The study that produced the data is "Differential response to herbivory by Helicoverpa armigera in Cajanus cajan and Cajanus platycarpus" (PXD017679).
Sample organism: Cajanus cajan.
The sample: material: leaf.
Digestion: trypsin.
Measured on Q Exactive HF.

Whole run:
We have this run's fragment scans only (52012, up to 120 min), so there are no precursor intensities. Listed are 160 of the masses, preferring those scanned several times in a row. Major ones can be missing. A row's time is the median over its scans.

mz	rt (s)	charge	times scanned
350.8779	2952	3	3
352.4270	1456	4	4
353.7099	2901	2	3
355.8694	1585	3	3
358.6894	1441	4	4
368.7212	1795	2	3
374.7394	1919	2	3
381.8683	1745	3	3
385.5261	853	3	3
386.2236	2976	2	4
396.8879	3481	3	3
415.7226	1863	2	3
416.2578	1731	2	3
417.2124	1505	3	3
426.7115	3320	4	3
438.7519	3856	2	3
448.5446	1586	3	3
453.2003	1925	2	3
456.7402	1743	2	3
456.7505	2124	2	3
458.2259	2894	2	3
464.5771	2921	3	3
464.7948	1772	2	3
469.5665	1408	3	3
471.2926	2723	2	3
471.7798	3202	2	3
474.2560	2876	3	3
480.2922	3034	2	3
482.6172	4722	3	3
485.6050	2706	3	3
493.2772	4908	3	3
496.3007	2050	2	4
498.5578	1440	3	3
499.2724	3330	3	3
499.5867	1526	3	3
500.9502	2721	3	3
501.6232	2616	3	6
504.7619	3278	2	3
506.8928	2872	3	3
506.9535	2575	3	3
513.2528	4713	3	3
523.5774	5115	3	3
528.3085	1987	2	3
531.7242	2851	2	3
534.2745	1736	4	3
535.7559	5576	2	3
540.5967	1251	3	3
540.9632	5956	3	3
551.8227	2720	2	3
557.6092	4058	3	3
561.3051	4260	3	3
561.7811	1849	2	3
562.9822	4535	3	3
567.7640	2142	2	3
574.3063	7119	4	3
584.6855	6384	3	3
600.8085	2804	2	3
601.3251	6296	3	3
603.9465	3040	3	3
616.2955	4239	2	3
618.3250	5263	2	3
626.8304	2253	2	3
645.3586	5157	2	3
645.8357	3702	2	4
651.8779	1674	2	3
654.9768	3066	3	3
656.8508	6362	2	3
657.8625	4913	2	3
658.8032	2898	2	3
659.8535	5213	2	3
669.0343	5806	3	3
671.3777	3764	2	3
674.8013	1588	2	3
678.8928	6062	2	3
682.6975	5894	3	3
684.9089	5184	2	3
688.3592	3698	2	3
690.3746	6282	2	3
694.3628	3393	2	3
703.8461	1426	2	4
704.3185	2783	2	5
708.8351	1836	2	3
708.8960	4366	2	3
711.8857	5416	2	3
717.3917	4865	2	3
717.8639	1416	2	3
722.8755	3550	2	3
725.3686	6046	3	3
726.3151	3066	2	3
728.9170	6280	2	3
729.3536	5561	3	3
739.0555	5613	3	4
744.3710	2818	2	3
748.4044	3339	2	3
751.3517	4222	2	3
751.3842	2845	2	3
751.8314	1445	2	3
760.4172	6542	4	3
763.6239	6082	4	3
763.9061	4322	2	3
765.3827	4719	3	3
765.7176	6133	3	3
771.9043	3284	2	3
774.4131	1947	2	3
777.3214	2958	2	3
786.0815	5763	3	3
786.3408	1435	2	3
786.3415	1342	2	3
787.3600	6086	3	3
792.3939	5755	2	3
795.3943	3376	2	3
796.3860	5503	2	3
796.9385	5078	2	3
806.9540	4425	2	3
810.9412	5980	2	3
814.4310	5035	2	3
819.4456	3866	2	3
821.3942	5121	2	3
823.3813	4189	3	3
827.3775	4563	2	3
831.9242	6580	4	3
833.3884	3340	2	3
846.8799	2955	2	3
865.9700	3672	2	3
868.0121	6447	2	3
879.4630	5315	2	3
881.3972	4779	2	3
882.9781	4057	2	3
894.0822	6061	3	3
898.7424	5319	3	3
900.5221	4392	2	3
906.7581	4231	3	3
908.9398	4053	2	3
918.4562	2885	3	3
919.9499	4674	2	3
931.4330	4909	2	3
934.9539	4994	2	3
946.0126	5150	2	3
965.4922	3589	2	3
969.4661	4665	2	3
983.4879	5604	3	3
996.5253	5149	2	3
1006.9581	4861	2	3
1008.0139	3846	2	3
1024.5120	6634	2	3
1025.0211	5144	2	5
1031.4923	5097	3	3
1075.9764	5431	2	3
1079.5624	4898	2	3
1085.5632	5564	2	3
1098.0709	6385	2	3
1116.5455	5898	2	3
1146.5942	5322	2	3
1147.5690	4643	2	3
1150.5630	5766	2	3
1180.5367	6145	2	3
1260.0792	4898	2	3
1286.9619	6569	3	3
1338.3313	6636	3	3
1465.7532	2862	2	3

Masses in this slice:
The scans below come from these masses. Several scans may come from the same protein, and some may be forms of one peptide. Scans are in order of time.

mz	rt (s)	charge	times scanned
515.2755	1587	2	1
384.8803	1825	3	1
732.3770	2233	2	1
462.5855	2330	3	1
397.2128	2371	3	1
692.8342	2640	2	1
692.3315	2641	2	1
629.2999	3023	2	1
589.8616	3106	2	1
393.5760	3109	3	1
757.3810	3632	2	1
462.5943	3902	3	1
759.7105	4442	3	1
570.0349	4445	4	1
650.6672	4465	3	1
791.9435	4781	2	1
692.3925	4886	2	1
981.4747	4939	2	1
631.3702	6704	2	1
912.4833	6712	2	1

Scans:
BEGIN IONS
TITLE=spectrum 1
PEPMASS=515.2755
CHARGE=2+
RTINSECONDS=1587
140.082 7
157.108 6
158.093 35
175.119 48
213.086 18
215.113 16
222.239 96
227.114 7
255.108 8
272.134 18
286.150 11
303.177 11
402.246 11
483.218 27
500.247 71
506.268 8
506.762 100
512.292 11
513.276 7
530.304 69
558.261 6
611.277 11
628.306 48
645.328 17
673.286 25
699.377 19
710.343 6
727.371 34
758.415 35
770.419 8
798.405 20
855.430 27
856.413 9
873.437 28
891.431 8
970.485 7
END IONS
Putative peptide: RDLDQVAGR (confidence 0.99)
Source protein: 40S ribosomal protein S19-1 (KK1_022785, A0A151SZZ0)
Fragment annotation: y1-H2O at 157.108; y1-NH3 at 158.093; y1 at 175.119; y2-NH3 at 215.113; b2-NH3 at 255.108; b2 at 272.134; y3-NH3 at 286.150; y3 at 303.177; y4 at 402.246; b4-NH3 at 483.218; b4 at 500.247; precursor-H2O++ at 506.268; precursor-NH3++ at 506.762; y5-NH3 at 513.276; y5 at 530.304; b5-NH3 at 611.277; b5 at 628.306; y6 at 645.328; a6 at 699.377; b6-NH3 at 710.343; b6 at 727.371; y7 at 758.415; a7 at 770.419; b7 at 798.405; b8 at 855.430; y8-NH3 at 856.413; y8 at 873.437

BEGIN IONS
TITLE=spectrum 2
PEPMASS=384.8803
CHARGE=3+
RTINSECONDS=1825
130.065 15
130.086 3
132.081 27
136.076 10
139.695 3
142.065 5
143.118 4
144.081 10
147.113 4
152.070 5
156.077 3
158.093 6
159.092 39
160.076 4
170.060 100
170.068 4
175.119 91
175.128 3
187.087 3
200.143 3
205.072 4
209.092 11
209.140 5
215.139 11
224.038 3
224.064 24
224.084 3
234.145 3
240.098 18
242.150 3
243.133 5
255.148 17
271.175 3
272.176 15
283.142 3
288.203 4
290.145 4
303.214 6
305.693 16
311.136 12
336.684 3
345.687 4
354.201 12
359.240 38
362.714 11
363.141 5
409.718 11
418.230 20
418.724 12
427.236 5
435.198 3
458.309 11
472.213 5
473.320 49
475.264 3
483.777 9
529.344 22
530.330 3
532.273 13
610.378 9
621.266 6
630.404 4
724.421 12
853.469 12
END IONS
Putative peptide: WIENHGLKR (confidence 0.99)
Source protein: Phosphorylated carbohydrates phosphatase TM-1254 (KK1_013342, A0A151TJ16)
Fragment annotation: y1-NH3 at 158.093; imm(W) at 159.092; y1 at 175.119; int. IE-CO at 215.139; int. IE at 243.133; a2 at 272.176; y2 at 303.214; y5++ at 305.693; y6-NH3++ at 354.201; y6++ at 362.714; y7-H2O++ at 418.230; y7-NH3++ at 418.724; y7++ at 427.236; y4 at 473.320; y8-NH3++ at 475.264; y8++ at 483.777; y5 at 610.378; y6 at 724.421; y7 at 853.469

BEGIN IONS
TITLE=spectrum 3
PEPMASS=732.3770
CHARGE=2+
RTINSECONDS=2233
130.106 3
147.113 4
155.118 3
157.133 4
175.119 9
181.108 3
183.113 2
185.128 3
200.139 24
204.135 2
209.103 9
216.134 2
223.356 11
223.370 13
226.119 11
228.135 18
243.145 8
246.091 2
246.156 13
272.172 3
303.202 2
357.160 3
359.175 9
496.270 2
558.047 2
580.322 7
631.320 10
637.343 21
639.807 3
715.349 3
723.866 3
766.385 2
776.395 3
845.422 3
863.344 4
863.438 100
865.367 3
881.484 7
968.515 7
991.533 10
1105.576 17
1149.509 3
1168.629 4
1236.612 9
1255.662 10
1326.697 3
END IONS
Putative peptide: NLMNKPEGPPNPR (confidence 0.99)
Source protein: NADP-dependent oxidoreductase P2 (KK1_044241, A0A151QWL9)
Fragment annotation: y1 at 175.119; a2 at 200.139; b2 at 228.135; int. NK at 243.145; int. MN at 246.091; y2 at 272.172; b3 at 359.175; y9++ at 496.270; y5 at 580.322; y6 at 637.343; precursor-NH3++ at 723.866; y7 at 766.385; y8-H2O at 845.422; y8 at 863.438; y9 at 991.533; y10 at 1105.576; y11 at 1236.612

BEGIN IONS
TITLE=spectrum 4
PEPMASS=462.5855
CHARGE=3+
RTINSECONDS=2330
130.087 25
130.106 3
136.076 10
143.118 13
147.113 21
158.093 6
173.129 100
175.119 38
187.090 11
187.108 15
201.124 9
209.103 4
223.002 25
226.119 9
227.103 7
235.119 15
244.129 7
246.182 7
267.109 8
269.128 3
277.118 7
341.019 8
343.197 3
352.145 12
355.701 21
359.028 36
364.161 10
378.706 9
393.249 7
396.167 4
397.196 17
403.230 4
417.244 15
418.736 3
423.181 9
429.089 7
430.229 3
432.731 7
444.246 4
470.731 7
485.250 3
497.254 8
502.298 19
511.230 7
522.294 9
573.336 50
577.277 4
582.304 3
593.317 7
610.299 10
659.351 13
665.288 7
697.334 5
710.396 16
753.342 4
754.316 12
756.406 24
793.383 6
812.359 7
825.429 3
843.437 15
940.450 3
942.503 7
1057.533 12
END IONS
Putative peptide: none found

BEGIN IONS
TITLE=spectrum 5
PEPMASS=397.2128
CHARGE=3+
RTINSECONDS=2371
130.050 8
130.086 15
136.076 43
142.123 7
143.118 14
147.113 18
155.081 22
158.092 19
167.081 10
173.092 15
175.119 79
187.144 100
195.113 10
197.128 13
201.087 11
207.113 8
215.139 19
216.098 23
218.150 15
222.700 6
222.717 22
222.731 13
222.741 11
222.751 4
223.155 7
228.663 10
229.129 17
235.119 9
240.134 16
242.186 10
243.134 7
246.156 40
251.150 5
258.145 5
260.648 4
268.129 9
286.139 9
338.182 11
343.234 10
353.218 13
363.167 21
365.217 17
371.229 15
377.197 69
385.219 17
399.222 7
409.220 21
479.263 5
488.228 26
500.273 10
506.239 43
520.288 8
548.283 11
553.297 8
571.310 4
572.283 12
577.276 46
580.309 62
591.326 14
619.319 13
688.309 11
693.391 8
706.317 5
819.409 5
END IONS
Putative peptide: KLELEEIC[Carbamidomethyl]R (confidence 0.80)
Source protein: Protein regulator of cytokinesis 1 (KK1_018884, A0A151TB59), if the peptide is right
Fragment annotation: y1-NH3 at 158.092; y1 at 175.119; b2 at 242.186; a3 at 343.234; b3-H2O at 353.218; b3 at 371.229; y4 at 577.276; y5-H2O at 688.309; y5 at 706.317; y6 at 819.409
Likely also present: IRDYAYAYR [z=3] - y2 at 338.182; b3 at 385.219; y3 at 409.220; b4 at 548.283; y4 at 572.283; b5 at 619.319

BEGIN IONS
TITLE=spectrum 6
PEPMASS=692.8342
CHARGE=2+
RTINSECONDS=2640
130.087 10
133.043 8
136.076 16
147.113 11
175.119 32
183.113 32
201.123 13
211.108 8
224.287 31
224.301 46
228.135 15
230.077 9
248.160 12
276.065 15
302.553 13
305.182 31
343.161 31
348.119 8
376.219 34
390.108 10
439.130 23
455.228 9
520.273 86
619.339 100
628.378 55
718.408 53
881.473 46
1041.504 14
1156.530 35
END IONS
Putative peptide: LNDC[Carbamidomethyl]YVVGSAGTK with an M+1 precursor (confidence 0.99)
Source protein: NADP-dependent oxidoreductase P2 (KK1_044241, A0A151QWL9)
Fragment annotation: y1-NH3 at 130.087; imm(C(cam)) at 133.043; imm(Y) at 136.076; y1 at 147.113; b2-NH3 at 211.108; b2 at 228.135; int. ND at 230.077; y2 at 248.160; int. DC[Carbamidomethyl] at 276.065; y3 at 305.182; b3 at 343.161; y4 at 376.219; int. NDC[Carbamidomethyl] at 390.108; int. DC[Carbamidomethyl]Y at 439.130; y6 at 520.273; y7 at 619.339; y8 at 718.408; y9 at 881.473; y10 at 1041.504; y11 at 1156.530

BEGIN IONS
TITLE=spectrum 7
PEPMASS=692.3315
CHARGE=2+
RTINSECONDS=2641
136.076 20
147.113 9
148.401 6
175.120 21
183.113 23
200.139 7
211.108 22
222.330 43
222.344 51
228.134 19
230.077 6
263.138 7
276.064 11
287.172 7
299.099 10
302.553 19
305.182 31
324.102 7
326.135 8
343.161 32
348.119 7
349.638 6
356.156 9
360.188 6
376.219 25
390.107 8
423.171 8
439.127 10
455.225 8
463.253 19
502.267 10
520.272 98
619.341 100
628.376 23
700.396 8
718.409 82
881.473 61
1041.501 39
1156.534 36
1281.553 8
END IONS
Putative peptide: LNDC[Carbamidomethyl]YVVGSAGTK (confidence 0.99)
Source protein: NADP-dependent oxidoreductase P2 (KK1_044241, A0A151QWL9)
Fragment annotation: imm(Y) at 136.076; y1 at 147.113; a2 at 200.139; b2-NH3 at 211.108; b2 at 228.134; int. ND at 230.077; int. YV at 263.138; int. DC[Carbamidomethyl] at 276.064; y3-H2O at 287.172; y3 at 305.182; int. C[Carbamidomethyl]Y at 324.102; b3-NH3 at 326.135; b3 at 343.161; y4 at 376.219; int. NDC[Carbamidomethyl] at 390.107; int. C[Carbamidomethyl]YV at 423.171; int. DC[Carbamidomethyl]Y at 439.127; y5 at 463.253; y6-H2O at 502.267; y6 at 520.272; y7 at 619.341; y8-H2O at 700.396; y8 at 718.409; y9 at 881.473; y10 at 1041.501; y11 at 1156.534

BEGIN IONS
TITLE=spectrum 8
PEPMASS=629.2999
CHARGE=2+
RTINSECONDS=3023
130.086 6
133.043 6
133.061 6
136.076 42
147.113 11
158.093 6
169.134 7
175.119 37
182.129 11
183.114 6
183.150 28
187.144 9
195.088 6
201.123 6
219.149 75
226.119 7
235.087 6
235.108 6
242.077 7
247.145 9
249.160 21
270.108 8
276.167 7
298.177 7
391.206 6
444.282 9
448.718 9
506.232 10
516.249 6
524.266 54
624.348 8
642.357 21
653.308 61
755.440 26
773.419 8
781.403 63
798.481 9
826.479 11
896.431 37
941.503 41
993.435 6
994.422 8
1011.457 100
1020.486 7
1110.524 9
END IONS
Putative peptide: FVDDKEAMFR (confidence 0.99)
Source protein: Phosphorylated carbohydrates phosphatase TM-1254 (KK1_013342, A0A151TJ16)
Fragment annotation: y1-NH3 at 158.093; y1 at 175.119; a2 at 219.149; b2 at 247.145; y6++ at 391.206; y7++ at 448.718; y8++ at 506.232; y4 at 524.266; y5 at 653.308; y6 at 781.403; y7 at 896.431; y8-NH3 at 994.422; y8 at 1011.457; y9 at 1110.524

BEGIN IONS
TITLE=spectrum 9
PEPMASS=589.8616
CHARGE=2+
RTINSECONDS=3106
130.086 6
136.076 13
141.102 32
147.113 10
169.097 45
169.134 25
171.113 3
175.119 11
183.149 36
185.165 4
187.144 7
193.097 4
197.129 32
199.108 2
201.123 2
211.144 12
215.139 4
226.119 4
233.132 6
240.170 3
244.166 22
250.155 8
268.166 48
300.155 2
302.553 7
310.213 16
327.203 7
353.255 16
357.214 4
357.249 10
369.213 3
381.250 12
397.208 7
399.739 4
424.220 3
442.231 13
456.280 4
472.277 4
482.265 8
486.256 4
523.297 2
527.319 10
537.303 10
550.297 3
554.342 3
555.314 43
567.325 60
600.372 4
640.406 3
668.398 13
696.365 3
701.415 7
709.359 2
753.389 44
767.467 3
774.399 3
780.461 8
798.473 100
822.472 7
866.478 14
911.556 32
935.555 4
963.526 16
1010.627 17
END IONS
Putative peptide: APVLVLPDLNK (confidence 0.95)
Source protein: Retrotransposable element Tf2 (KK1_049625, A0A151UHI6)
Fragment annotation: y1-NH3 at 130.086; a2 at 141.102; y1 at 147.113; b2 at 169.097; a3 at 240.170; b3-H2O at 250.155; b3 at 268.166; int. PVL at 310.213; a4 at 353.255; y3-NH3 at 357.214; b4 at 381.250; y7++ at 399.739; y8++ at 456.280; y10++ at 554.342; y7-H2O at 780.461; y7 at 798.473; y8 at 911.556; y9 at 1010.627

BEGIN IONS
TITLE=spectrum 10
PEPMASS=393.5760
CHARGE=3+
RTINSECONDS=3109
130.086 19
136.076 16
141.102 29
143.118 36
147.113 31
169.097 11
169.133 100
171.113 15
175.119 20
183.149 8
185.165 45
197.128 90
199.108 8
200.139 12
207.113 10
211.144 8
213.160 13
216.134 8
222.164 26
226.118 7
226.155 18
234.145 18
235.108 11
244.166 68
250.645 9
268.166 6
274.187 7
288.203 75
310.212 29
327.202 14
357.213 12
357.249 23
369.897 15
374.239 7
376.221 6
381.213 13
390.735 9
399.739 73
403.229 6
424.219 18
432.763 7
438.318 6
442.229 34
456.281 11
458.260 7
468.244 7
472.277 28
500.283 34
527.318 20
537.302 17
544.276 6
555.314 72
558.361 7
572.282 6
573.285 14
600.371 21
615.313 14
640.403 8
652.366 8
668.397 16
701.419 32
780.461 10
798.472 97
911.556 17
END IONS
The same neutral mass as scan 9, at another charge and at about the same time. Shared peaks include scan 9's b2, b3, y1, y7, y7++, y8 and y8++.
Putative peptide: APVLVLPDLNK (confidence 0.95)
Source protein: Retrotransposable element Tf2 (KK1_049625, A0A151UHI6)
Fragment annotation: y1-NH3 at 130.086; a2 at 141.102; y1 at 147.113; b2 at 169.097; b3 at 268.166; int. PVL at 310.212; y3-NH3 at 357.213; y10+++ at 369.897; y3 at 374.239; y7-H2O++ at 390.735; y7++ at 399.739; y8++ at 456.281; y7-H2O at 780.461; y7 at 798.472; y8 at 911.556

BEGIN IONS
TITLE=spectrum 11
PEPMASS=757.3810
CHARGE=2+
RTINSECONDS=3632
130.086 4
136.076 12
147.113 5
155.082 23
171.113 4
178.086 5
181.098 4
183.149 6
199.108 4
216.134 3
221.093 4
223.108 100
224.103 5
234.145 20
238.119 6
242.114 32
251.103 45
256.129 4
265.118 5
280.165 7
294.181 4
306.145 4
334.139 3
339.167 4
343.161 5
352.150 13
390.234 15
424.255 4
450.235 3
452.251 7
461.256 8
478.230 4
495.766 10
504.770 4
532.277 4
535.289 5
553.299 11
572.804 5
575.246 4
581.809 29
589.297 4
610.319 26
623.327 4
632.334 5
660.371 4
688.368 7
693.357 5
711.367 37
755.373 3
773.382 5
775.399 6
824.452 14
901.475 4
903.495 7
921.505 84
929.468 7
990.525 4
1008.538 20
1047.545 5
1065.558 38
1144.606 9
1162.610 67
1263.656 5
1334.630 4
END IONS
Putative peptide: SYTPGSPLTGYGVSK (confidence 0.99)
Source protein: NADP-dependent oxidoreductase P2 (KK1_044241, A0A151QWL9)
Fragment annotation: y1-NH3 at 130.086; imm(Y) at 136.076; y1 at 147.113; int. PG at 155.082; int. TP-CO at 171.113; int. TP-H2O at 181.098; int. TP at 199.108; y2-H2O at 216.134; int. GY at 221.093; a2 at 223.108; int. PGS-H2O at 224.103; y2 at 234.145; int. TPG-H2O at 238.119; int. PGS at 242.114; b2 at 251.103; int. TPG at 256.129; int. YT at 265.118; b3-H2O at 334.139; int. PGSP at 339.167; int. TPGS at 343.161; b3 at 352.150; y4 at 390.234; y9-H2O++ at 452.251; y9++ at 461.256; y10-H2O++ at 495.766; y10++ at 504.770; int. PLTGY at 532.277; y5-H2O at 535.289; y5 at 553.299; y12-H2O++ at 572.804; b6-H2O at 575.246; y12++ at 581.809; int. PLTGYG at 589.297; y6 at 610.319; y13-H2O++ at 623.327; y13++ at 632.334; y7-H2O at 693.357; y7 at 711.367; y8 at 824.452; y9-H2O at 903.495; y9 at 921.505; y10-H2O at 990.525; y10 at 1008.538; y11-H2O at 1047.545; y11 at 1065.558; y12-H2O at 1144.606; y12 at 1162.610; y13 at 1263.656

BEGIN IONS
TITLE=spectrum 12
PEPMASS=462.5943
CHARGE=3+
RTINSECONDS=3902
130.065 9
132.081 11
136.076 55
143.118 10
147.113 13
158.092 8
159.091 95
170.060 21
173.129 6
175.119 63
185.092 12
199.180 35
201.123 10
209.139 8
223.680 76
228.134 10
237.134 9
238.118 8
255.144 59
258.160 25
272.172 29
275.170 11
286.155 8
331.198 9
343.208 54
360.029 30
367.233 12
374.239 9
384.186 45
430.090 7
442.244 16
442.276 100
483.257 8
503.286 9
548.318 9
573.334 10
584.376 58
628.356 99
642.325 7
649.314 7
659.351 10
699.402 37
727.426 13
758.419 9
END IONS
Putative peptide: KFPSAQVWVAPR (confidence 0.99)
Source protein: T4P13.26 protein (KK1_038374, A0A151RCJ4)
Fragment annotation: y1-NH3 at 158.092; imm(W) at 159.091; y1 at 175.119; int. PS at 185.092; int. QV at 228.134; y2-NH3 at 255.144; b2-H2O at 258.160; y2 at 272.172; int. VW at 286.155; y3 at 343.208; int. PSAQ at 384.186; b4-H2O at 442.244; y4 at 442.276; int. PSAQV at 483.257; y5 at 628.356; b6-NH3 at 642.325; b6 at 659.351; y6 at 727.426; b7 at 758.419
Likely also present: IIDPLVGAK [z=2] - y1 at 147.113; y3 at 275.170; y4 at 374.239; y6 at 584.376; y7 at 699.402

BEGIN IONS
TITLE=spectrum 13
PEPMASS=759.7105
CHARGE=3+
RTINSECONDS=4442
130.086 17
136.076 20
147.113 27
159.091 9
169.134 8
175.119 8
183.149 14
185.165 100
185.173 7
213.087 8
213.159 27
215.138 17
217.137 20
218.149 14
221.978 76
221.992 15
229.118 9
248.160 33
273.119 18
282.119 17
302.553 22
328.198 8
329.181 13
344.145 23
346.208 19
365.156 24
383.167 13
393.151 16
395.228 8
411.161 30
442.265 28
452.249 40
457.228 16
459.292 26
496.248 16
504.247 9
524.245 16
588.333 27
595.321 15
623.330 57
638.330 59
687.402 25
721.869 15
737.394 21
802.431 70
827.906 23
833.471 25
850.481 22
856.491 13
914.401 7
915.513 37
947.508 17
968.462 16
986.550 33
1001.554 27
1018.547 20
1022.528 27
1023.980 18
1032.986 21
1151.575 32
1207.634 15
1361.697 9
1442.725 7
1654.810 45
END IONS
Putative peptide: VLESGHPDYKEGDLVWGFTK (confidence 0.99)
Source protein: NADP-dependent oxidoreductase P2 (KK1_044241, A0A151QWL9)
Fragment annotation: y1-NH3 at 130.086; imm(Y) at 136.076; y1 at 147.113; imm(W) at 159.091; a2 at 185.165; int. PD at 213.087; b2 at 213.159; int. DL at 229.118; y2 at 248.160; int. SGH at 282.119; y3 at 395.228; int. ESGH at 411.161; y4 at 452.249; int. PDYK at 504.247; y5 at 638.330; y12++ at 721.869; y6 at 737.394; y14++ at 827.906; y7 at 850.481; y17++ at 968.462; y9 at 1022.528; y18-H2O++ at 1023.980; y18++ at 1032.986; y10 at 1151.575; y12 at 1442.725; y14 at 1654.810
Likely also present: IMIHQPLGGASGQAIDVEIQAK [z=3] - y2 at 218.149; y3 at 346.208; y4 at 459.292; y5 at 588.333; b5 at 623.330; y6 at 687.402; y7 at 802.431; b7 at 833.471; y8 at 915.513; b9 at 947.508; y9 at 986.550; b10 at 1018.547; b14 at 1361.697

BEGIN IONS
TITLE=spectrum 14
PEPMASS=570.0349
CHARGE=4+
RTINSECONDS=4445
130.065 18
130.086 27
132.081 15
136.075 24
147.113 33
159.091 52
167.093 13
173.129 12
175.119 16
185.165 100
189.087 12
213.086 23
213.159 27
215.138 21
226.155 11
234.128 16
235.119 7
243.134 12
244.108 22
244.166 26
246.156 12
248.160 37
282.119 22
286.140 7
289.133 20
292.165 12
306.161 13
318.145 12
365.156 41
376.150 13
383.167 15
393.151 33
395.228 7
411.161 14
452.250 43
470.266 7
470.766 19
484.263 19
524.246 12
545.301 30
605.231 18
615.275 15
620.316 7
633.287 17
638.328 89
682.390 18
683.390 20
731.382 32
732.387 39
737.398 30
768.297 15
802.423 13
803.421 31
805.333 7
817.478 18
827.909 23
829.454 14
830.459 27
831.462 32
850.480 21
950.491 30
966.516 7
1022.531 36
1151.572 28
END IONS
Same neutral mass as scan 13, at another charge and at about the same time. Recurring here: scan 13's y3, y4, y5, y6, y7, y9, y10 and y14++.
Putative peptide: VLESGHPDYKEGDLVWGFTK (confidence 0.99)
Source protein: NADP-dependent oxidoreductase P2 (KK1_044241, A0A151QWL9)
Fragment annotation: y1-NH3 at 130.086; imm(Y) at 136.075; y1 at 147.113; imm(W) at 159.091; a2 at 185.165; int. PD at 213.086; b2 at 213.159; int. LE-CO at 215.138; int. HP at 235.119; int. LE at 243.134; int. WG at 244.108; y2 at 248.160; int. SGH at 282.119; int. GDL at 286.140; int. YK at 292.165; int. PDY at 376.150; y3 at 395.228; int. ESGH at 411.161; y4 at 452.250; y5-H2O at 620.316; int. PDYKE at 633.287; y5 at 638.328; y6 at 737.398; y14++ at 827.909; y7 at 850.480; y9 at 1022.531; y10 at 1151.572

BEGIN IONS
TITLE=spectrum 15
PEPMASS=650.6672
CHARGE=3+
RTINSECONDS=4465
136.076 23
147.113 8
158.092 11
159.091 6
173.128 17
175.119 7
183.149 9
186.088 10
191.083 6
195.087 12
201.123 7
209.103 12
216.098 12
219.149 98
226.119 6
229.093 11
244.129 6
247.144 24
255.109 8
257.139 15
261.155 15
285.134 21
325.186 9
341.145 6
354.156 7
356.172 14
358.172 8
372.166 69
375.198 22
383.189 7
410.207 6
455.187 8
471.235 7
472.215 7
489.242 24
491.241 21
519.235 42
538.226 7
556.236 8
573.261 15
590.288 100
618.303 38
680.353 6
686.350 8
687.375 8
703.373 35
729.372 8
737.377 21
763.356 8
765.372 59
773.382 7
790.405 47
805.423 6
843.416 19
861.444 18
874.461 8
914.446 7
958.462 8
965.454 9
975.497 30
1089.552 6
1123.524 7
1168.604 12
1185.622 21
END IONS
Putative peptide: FVYAHFPINASITNNNK (confidence 0.99)
Source protein: 60S ribosomal protein L9 (KK1_008527, A0A151TQM3)
Fragment annotation: imm(Y) at 136.076; y1 at 147.113; int. NA-CO at 158.092; int. SI-CO at 173.128; int. NA at 186.088; int. SI at 201.123; int. AH at 209.103; int. TN at 216.098; a2 at 219.149; int. NN at 229.093; y2-NH3 at 244.129; b2 at 247.144; int. HF-CO at 257.139; y2 at 261.155; int. HF at 285.134; int. PIN at 325.186; int. AHF at 356.172; y3-NH3 at 358.172; int. YAH at 372.166; y3 at 375.198; b6++ at 383.189; b3 at 410.207; y4-NH3 at 472.215; y4 at 489.242; int. YAHF at 519.235; y5-NH3 at 573.261; y5 at 590.288; b5 at 618.303; y6-NH3 at 686.350; y6 at 703.373; a6 at 737.377; b6 at 765.372; y7-NH3 at 773.382; y7 at 790.405; y8 at 861.444; y9-NH3 at 958.462; precursor++ at 975.497; b9 at 1089.552; y11-NH3 at 1168.604; y11 at 1185.622
Likely also present: GHYLNATAGTC[Carbamidomethyl]EEMIKR [z=3] - y1 at 175.119; b2 at 195.087; b4 at 471.235; y6 at 805.423; y7 at 965.454; y9 at 1123.524

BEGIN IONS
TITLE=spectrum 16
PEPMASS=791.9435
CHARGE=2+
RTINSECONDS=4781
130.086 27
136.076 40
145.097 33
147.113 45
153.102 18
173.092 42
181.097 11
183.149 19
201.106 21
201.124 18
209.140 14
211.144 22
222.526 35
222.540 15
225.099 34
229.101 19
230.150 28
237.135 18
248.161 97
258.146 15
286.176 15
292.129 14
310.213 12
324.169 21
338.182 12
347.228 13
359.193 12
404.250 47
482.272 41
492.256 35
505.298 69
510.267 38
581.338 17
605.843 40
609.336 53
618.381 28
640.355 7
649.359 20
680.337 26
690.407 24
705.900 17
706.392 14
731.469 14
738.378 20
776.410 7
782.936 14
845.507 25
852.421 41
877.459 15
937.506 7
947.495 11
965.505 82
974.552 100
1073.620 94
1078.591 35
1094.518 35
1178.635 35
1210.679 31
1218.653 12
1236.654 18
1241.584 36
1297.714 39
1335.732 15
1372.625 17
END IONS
Putative peptide: TALSHVENLITGVTK (confidence 0.99)
Source protein: 60S ribosomal protein L9 (KK1_008527, A0A151TQM3)
Fragment annotation: y1-NH3 at 130.086; a2 at 145.097; y1 at 147.113; b2 at 173.092; int. LS at 201.124; int. HV-CO at 209.140; int. SH at 225.099; y2-H2O at 230.150; int. HV at 237.135; y2 at 248.161; int. TGV at 258.146; b3 at 286.176; int. SHV at 324.169; int. LSH at 338.182; y3 at 347.228; int. TGVT at 359.193; y4 at 404.250; a5 at 482.272; b5-H2O at 492.256; y5 at 505.298; b5 at 510.267; a6 at 581.338; y11++ at 605.843; b6 at 609.336; y6 at 618.381; y12-H2O++ at 640.355; y12++ at 649.359; y13++ at 705.900; y7 at 731.469; b7 at 738.378; precursor-H2O++ at 782.936; y8 at 845.507; b8 at 852.421; a9 at 937.506; b9-H2O at 947.495; b9 at 965.505; y9 at 974.552; y10 at 1073.620; b10 at 1078.591; y11 at 1210.679; b12-H2O at 1218.653; b12 at 1236.654; y12 at 1297.714; b13 at 1335.732

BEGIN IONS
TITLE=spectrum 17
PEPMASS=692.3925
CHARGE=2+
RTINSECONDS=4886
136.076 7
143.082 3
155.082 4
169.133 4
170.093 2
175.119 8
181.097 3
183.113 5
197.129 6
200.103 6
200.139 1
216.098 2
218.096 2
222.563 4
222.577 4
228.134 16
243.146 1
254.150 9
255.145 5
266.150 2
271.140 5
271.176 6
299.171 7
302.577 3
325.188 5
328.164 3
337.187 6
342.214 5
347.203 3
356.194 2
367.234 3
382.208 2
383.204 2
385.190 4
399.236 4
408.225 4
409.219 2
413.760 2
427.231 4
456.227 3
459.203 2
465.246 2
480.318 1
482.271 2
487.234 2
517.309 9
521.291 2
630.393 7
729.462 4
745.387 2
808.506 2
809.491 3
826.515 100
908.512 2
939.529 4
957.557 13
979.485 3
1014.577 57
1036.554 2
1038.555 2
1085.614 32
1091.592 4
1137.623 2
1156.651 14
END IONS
Putative peptide: AGVAAGMPVIGLATR (confidence 0.99)
Source protein: Phosphorylated carbohydrates phosphatase TM-1254 (KK1_013342, A0A151TJ16)
Fragment annotation: int. AA at 143.082; int. PV-CO at 169.133; y1 at 175.119; int. PV at 197.129; int. AAG at 200.103; a3 at 200.139; b3 at 228.134; a4 at 271.176; b4 at 299.171; y3 at 347.203; int. PVIG at 367.234; int. GMPV at 385.190; a6 at 399.236; b6-H2O at 409.219; y8++ at 413.760; b6 at 427.231; int. PVIGL at 480.318; y5 at 517.309; y6 at 630.393; y7 at 729.462; y8-H2O at 808.506; y8-NH3 at 809.491; y8 at 826.515; y9 at 957.557; y10 at 1014.577; y11 at 1085.614; y12 at 1156.651

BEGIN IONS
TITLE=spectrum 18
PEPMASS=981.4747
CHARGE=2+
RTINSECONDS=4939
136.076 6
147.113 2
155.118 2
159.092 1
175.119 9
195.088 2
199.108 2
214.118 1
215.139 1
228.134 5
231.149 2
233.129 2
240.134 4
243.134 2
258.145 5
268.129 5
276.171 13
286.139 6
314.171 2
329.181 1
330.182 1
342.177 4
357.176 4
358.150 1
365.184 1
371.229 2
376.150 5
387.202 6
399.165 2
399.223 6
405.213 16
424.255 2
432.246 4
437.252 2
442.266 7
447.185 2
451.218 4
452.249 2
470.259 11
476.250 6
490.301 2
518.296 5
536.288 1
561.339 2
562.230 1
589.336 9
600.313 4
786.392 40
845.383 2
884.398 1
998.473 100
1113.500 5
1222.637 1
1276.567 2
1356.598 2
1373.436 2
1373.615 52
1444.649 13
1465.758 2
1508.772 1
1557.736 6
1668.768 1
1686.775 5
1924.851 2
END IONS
Putative peptide: FKELAPYDPDWYYVR (confidence 0.99)
Source protein: 40S ribosomal protein S19-1 (KK1_022785, A0A151SZZ0)
Fragment annotation: imm(Y) at 136.076; imm(W) at 159.092; y1 at 175.119; int. EL-CO at 215.139; int. KE-H2O at 240.134; int. EL at 243.134; int. KE at 258.145; b2 at 276.171; int. ELA at 314.171; int. KEL at 371.229; int. PYD at 376.150; b3-H2O at 387.202; int. PDW at 399.165; b3 at 405.213; y3 at 437.252; int. KELA at 442.266; int. APYD at 447.185; a4 at 490.301; b4 at 518.296; a5 at 561.339; int. PDWY at 562.230; b5 at 589.336; y4 at 600.313; y5 at 786.392; y6-NH3 at 884.398; y7 at 998.473; y8 at 1113.500; y9 at 1276.567; y10-NH3 at 1356.598; y10 at 1373.615; y11 at 1444.649; y12 at 1557.736; y13-H2O at 1668.768; y13 at 1686.775

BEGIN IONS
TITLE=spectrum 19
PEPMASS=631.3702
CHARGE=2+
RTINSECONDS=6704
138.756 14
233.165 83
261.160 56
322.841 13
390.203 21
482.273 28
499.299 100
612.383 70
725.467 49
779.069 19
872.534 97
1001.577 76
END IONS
Putative peptide: FLEFLLPNIR (confidence 0.99)
Source protein: NADP-dependent oxidoreductase P2 (KK1_044241, A0A151QWL9)
Fragment annotation: a2 at 233.165; b2 at 261.160; b3 at 390.203; y4-NH3 at 482.273; y4 at 499.299; y5 at 612.383; y6 at 725.467; y7 at 872.534; y8 at 1001.577

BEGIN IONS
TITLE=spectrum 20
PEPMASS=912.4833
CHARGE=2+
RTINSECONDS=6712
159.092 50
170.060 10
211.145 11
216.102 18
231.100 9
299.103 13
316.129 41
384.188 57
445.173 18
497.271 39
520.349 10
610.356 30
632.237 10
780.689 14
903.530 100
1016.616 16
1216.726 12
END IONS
Putative peptide: WEEYSLLPSAQILFK (confidence 0.90)
Source protein: NADP-dependent oxidoreductase P2 (KK1_044241, A0A151QWL9)
Fragment annotation: imm(W) at 159.092; int. LP at 211.145; b2 at 316.129; int. PSAQ at 384.188; b3 at 445.173; int. PSAQI at 497.271; y4 at 520.349; int. PSAQIL at 610.356; y8 at 903.530; y9 at 1016.616; y11 at 1216.726

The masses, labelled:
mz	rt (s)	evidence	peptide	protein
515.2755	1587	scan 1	RDLDQVAGR	40S ribosomal protein S19-1 (A0A151SZZ0)
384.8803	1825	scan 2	WIENHGLKR	Phosphorylated carbohydrates phosphatase TM-1254 (A0A151TJ16)
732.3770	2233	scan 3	NLMNKPEGPPNPR	NADP-dependent oxidoreductase P2 (A0A151QWL9)
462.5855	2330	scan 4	unlabelled	-
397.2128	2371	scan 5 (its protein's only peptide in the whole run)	KLELEEIC[Carbamidomethyl]R (uncertain)	Protein regulator of cytokinesis 1 (A0A151TB59), if the peptide is right (rests on one peptide)
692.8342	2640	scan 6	LNDC[Carbamidomethyl]YVVGSAGTK with an M+1 precursor	NADP-dependent oxidoreductase P2 (A0A151QWL9)
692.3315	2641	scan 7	LNDC[Carbamidomethyl]YVVGSAGTK	NADP-dependent oxidoreductase P2 (A0A151QWL9)
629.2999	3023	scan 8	FVDDKEAMFR	Phosphorylated carbohydrates phosphatase TM-1254 (A0A151TJ16)
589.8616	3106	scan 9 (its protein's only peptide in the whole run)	APVLVLPDLNK	Retrotransposable element Tf2 (A0A151UHI6) (rests on one peptide)
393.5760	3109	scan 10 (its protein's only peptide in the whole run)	APVLVLPDLNK	Retrotransposable element Tf2 (A0A151UHI6) (rests on one peptide)
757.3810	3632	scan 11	SYTPGSPLTGYGVSK	NADP-dependent oxidoreductase P2 (A0A151QWL9)
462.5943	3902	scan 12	KFPSAQVWVAPR	T4P13.26 protein (A0A151RCJ4)
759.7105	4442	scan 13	VLESGHPDYKEGDLVWGFTK	NADP-dependent oxidoreductase P2 (A0A151QWL9)
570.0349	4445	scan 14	VLESGHPDYKEGDLVWGFTK	NADP-dependent oxidoreductase P2 (A0A151QWL9)
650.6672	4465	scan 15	FVYAHFPINASITNNNK	60S ribosomal protein L9 (A0A151TQM3)
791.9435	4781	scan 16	TALSHVENLITGVTK	60S ribosomal protein L9 (A0A151TQM3)
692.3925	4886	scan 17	AGVAAGMPVIGLATR	Phosphorylated carbohydrates phosphatase TM-1254 (A0A151TJ16)
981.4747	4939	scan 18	FKELAPYDPDWYYVR	40S ribosomal protein S19-1 (A0A151SZZ0)
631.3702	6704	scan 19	FLEFLLPNIR	NADP-dependent oxidoreductase P2 (A0A151QWL9)
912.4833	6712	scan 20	WEEYSLLPSAQILFK	NADP-dependent oxidoreductase P2 (A0A151QWL9)

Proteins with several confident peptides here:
- Scans 1 and 18: 2 peptides of 40S ribosomal protein S19-1 (KK1_022785, A0A151SZZ0). These scans cover residues 43-57 and 130-138 of its 143 residues.
- Scans 2, 8 and 17: 3 peptides of Phosphorylated carbohydrates phosphatase TM-1254 (KK1_013342, A0A151TJ16). These scans cover residues 79-88, 107-115 and 184-198 of its 236 residues.
- Scans 3, 6, 7, 11, 13, 14, 19 and 20: 6 peptides of NADP-dependent oxidoreductase P2 (KK1_044241, A0A151QWL9). These scans cover residues 57-119, 176-188 and 294-303 of its 343 residues.
- Scans 15 and 16: 2 peptides of 60S ribosomal protein L9 (KK1_008527, A0A151TQM3). These scans cover residues 74-88 and 96-112 of its 193 residues.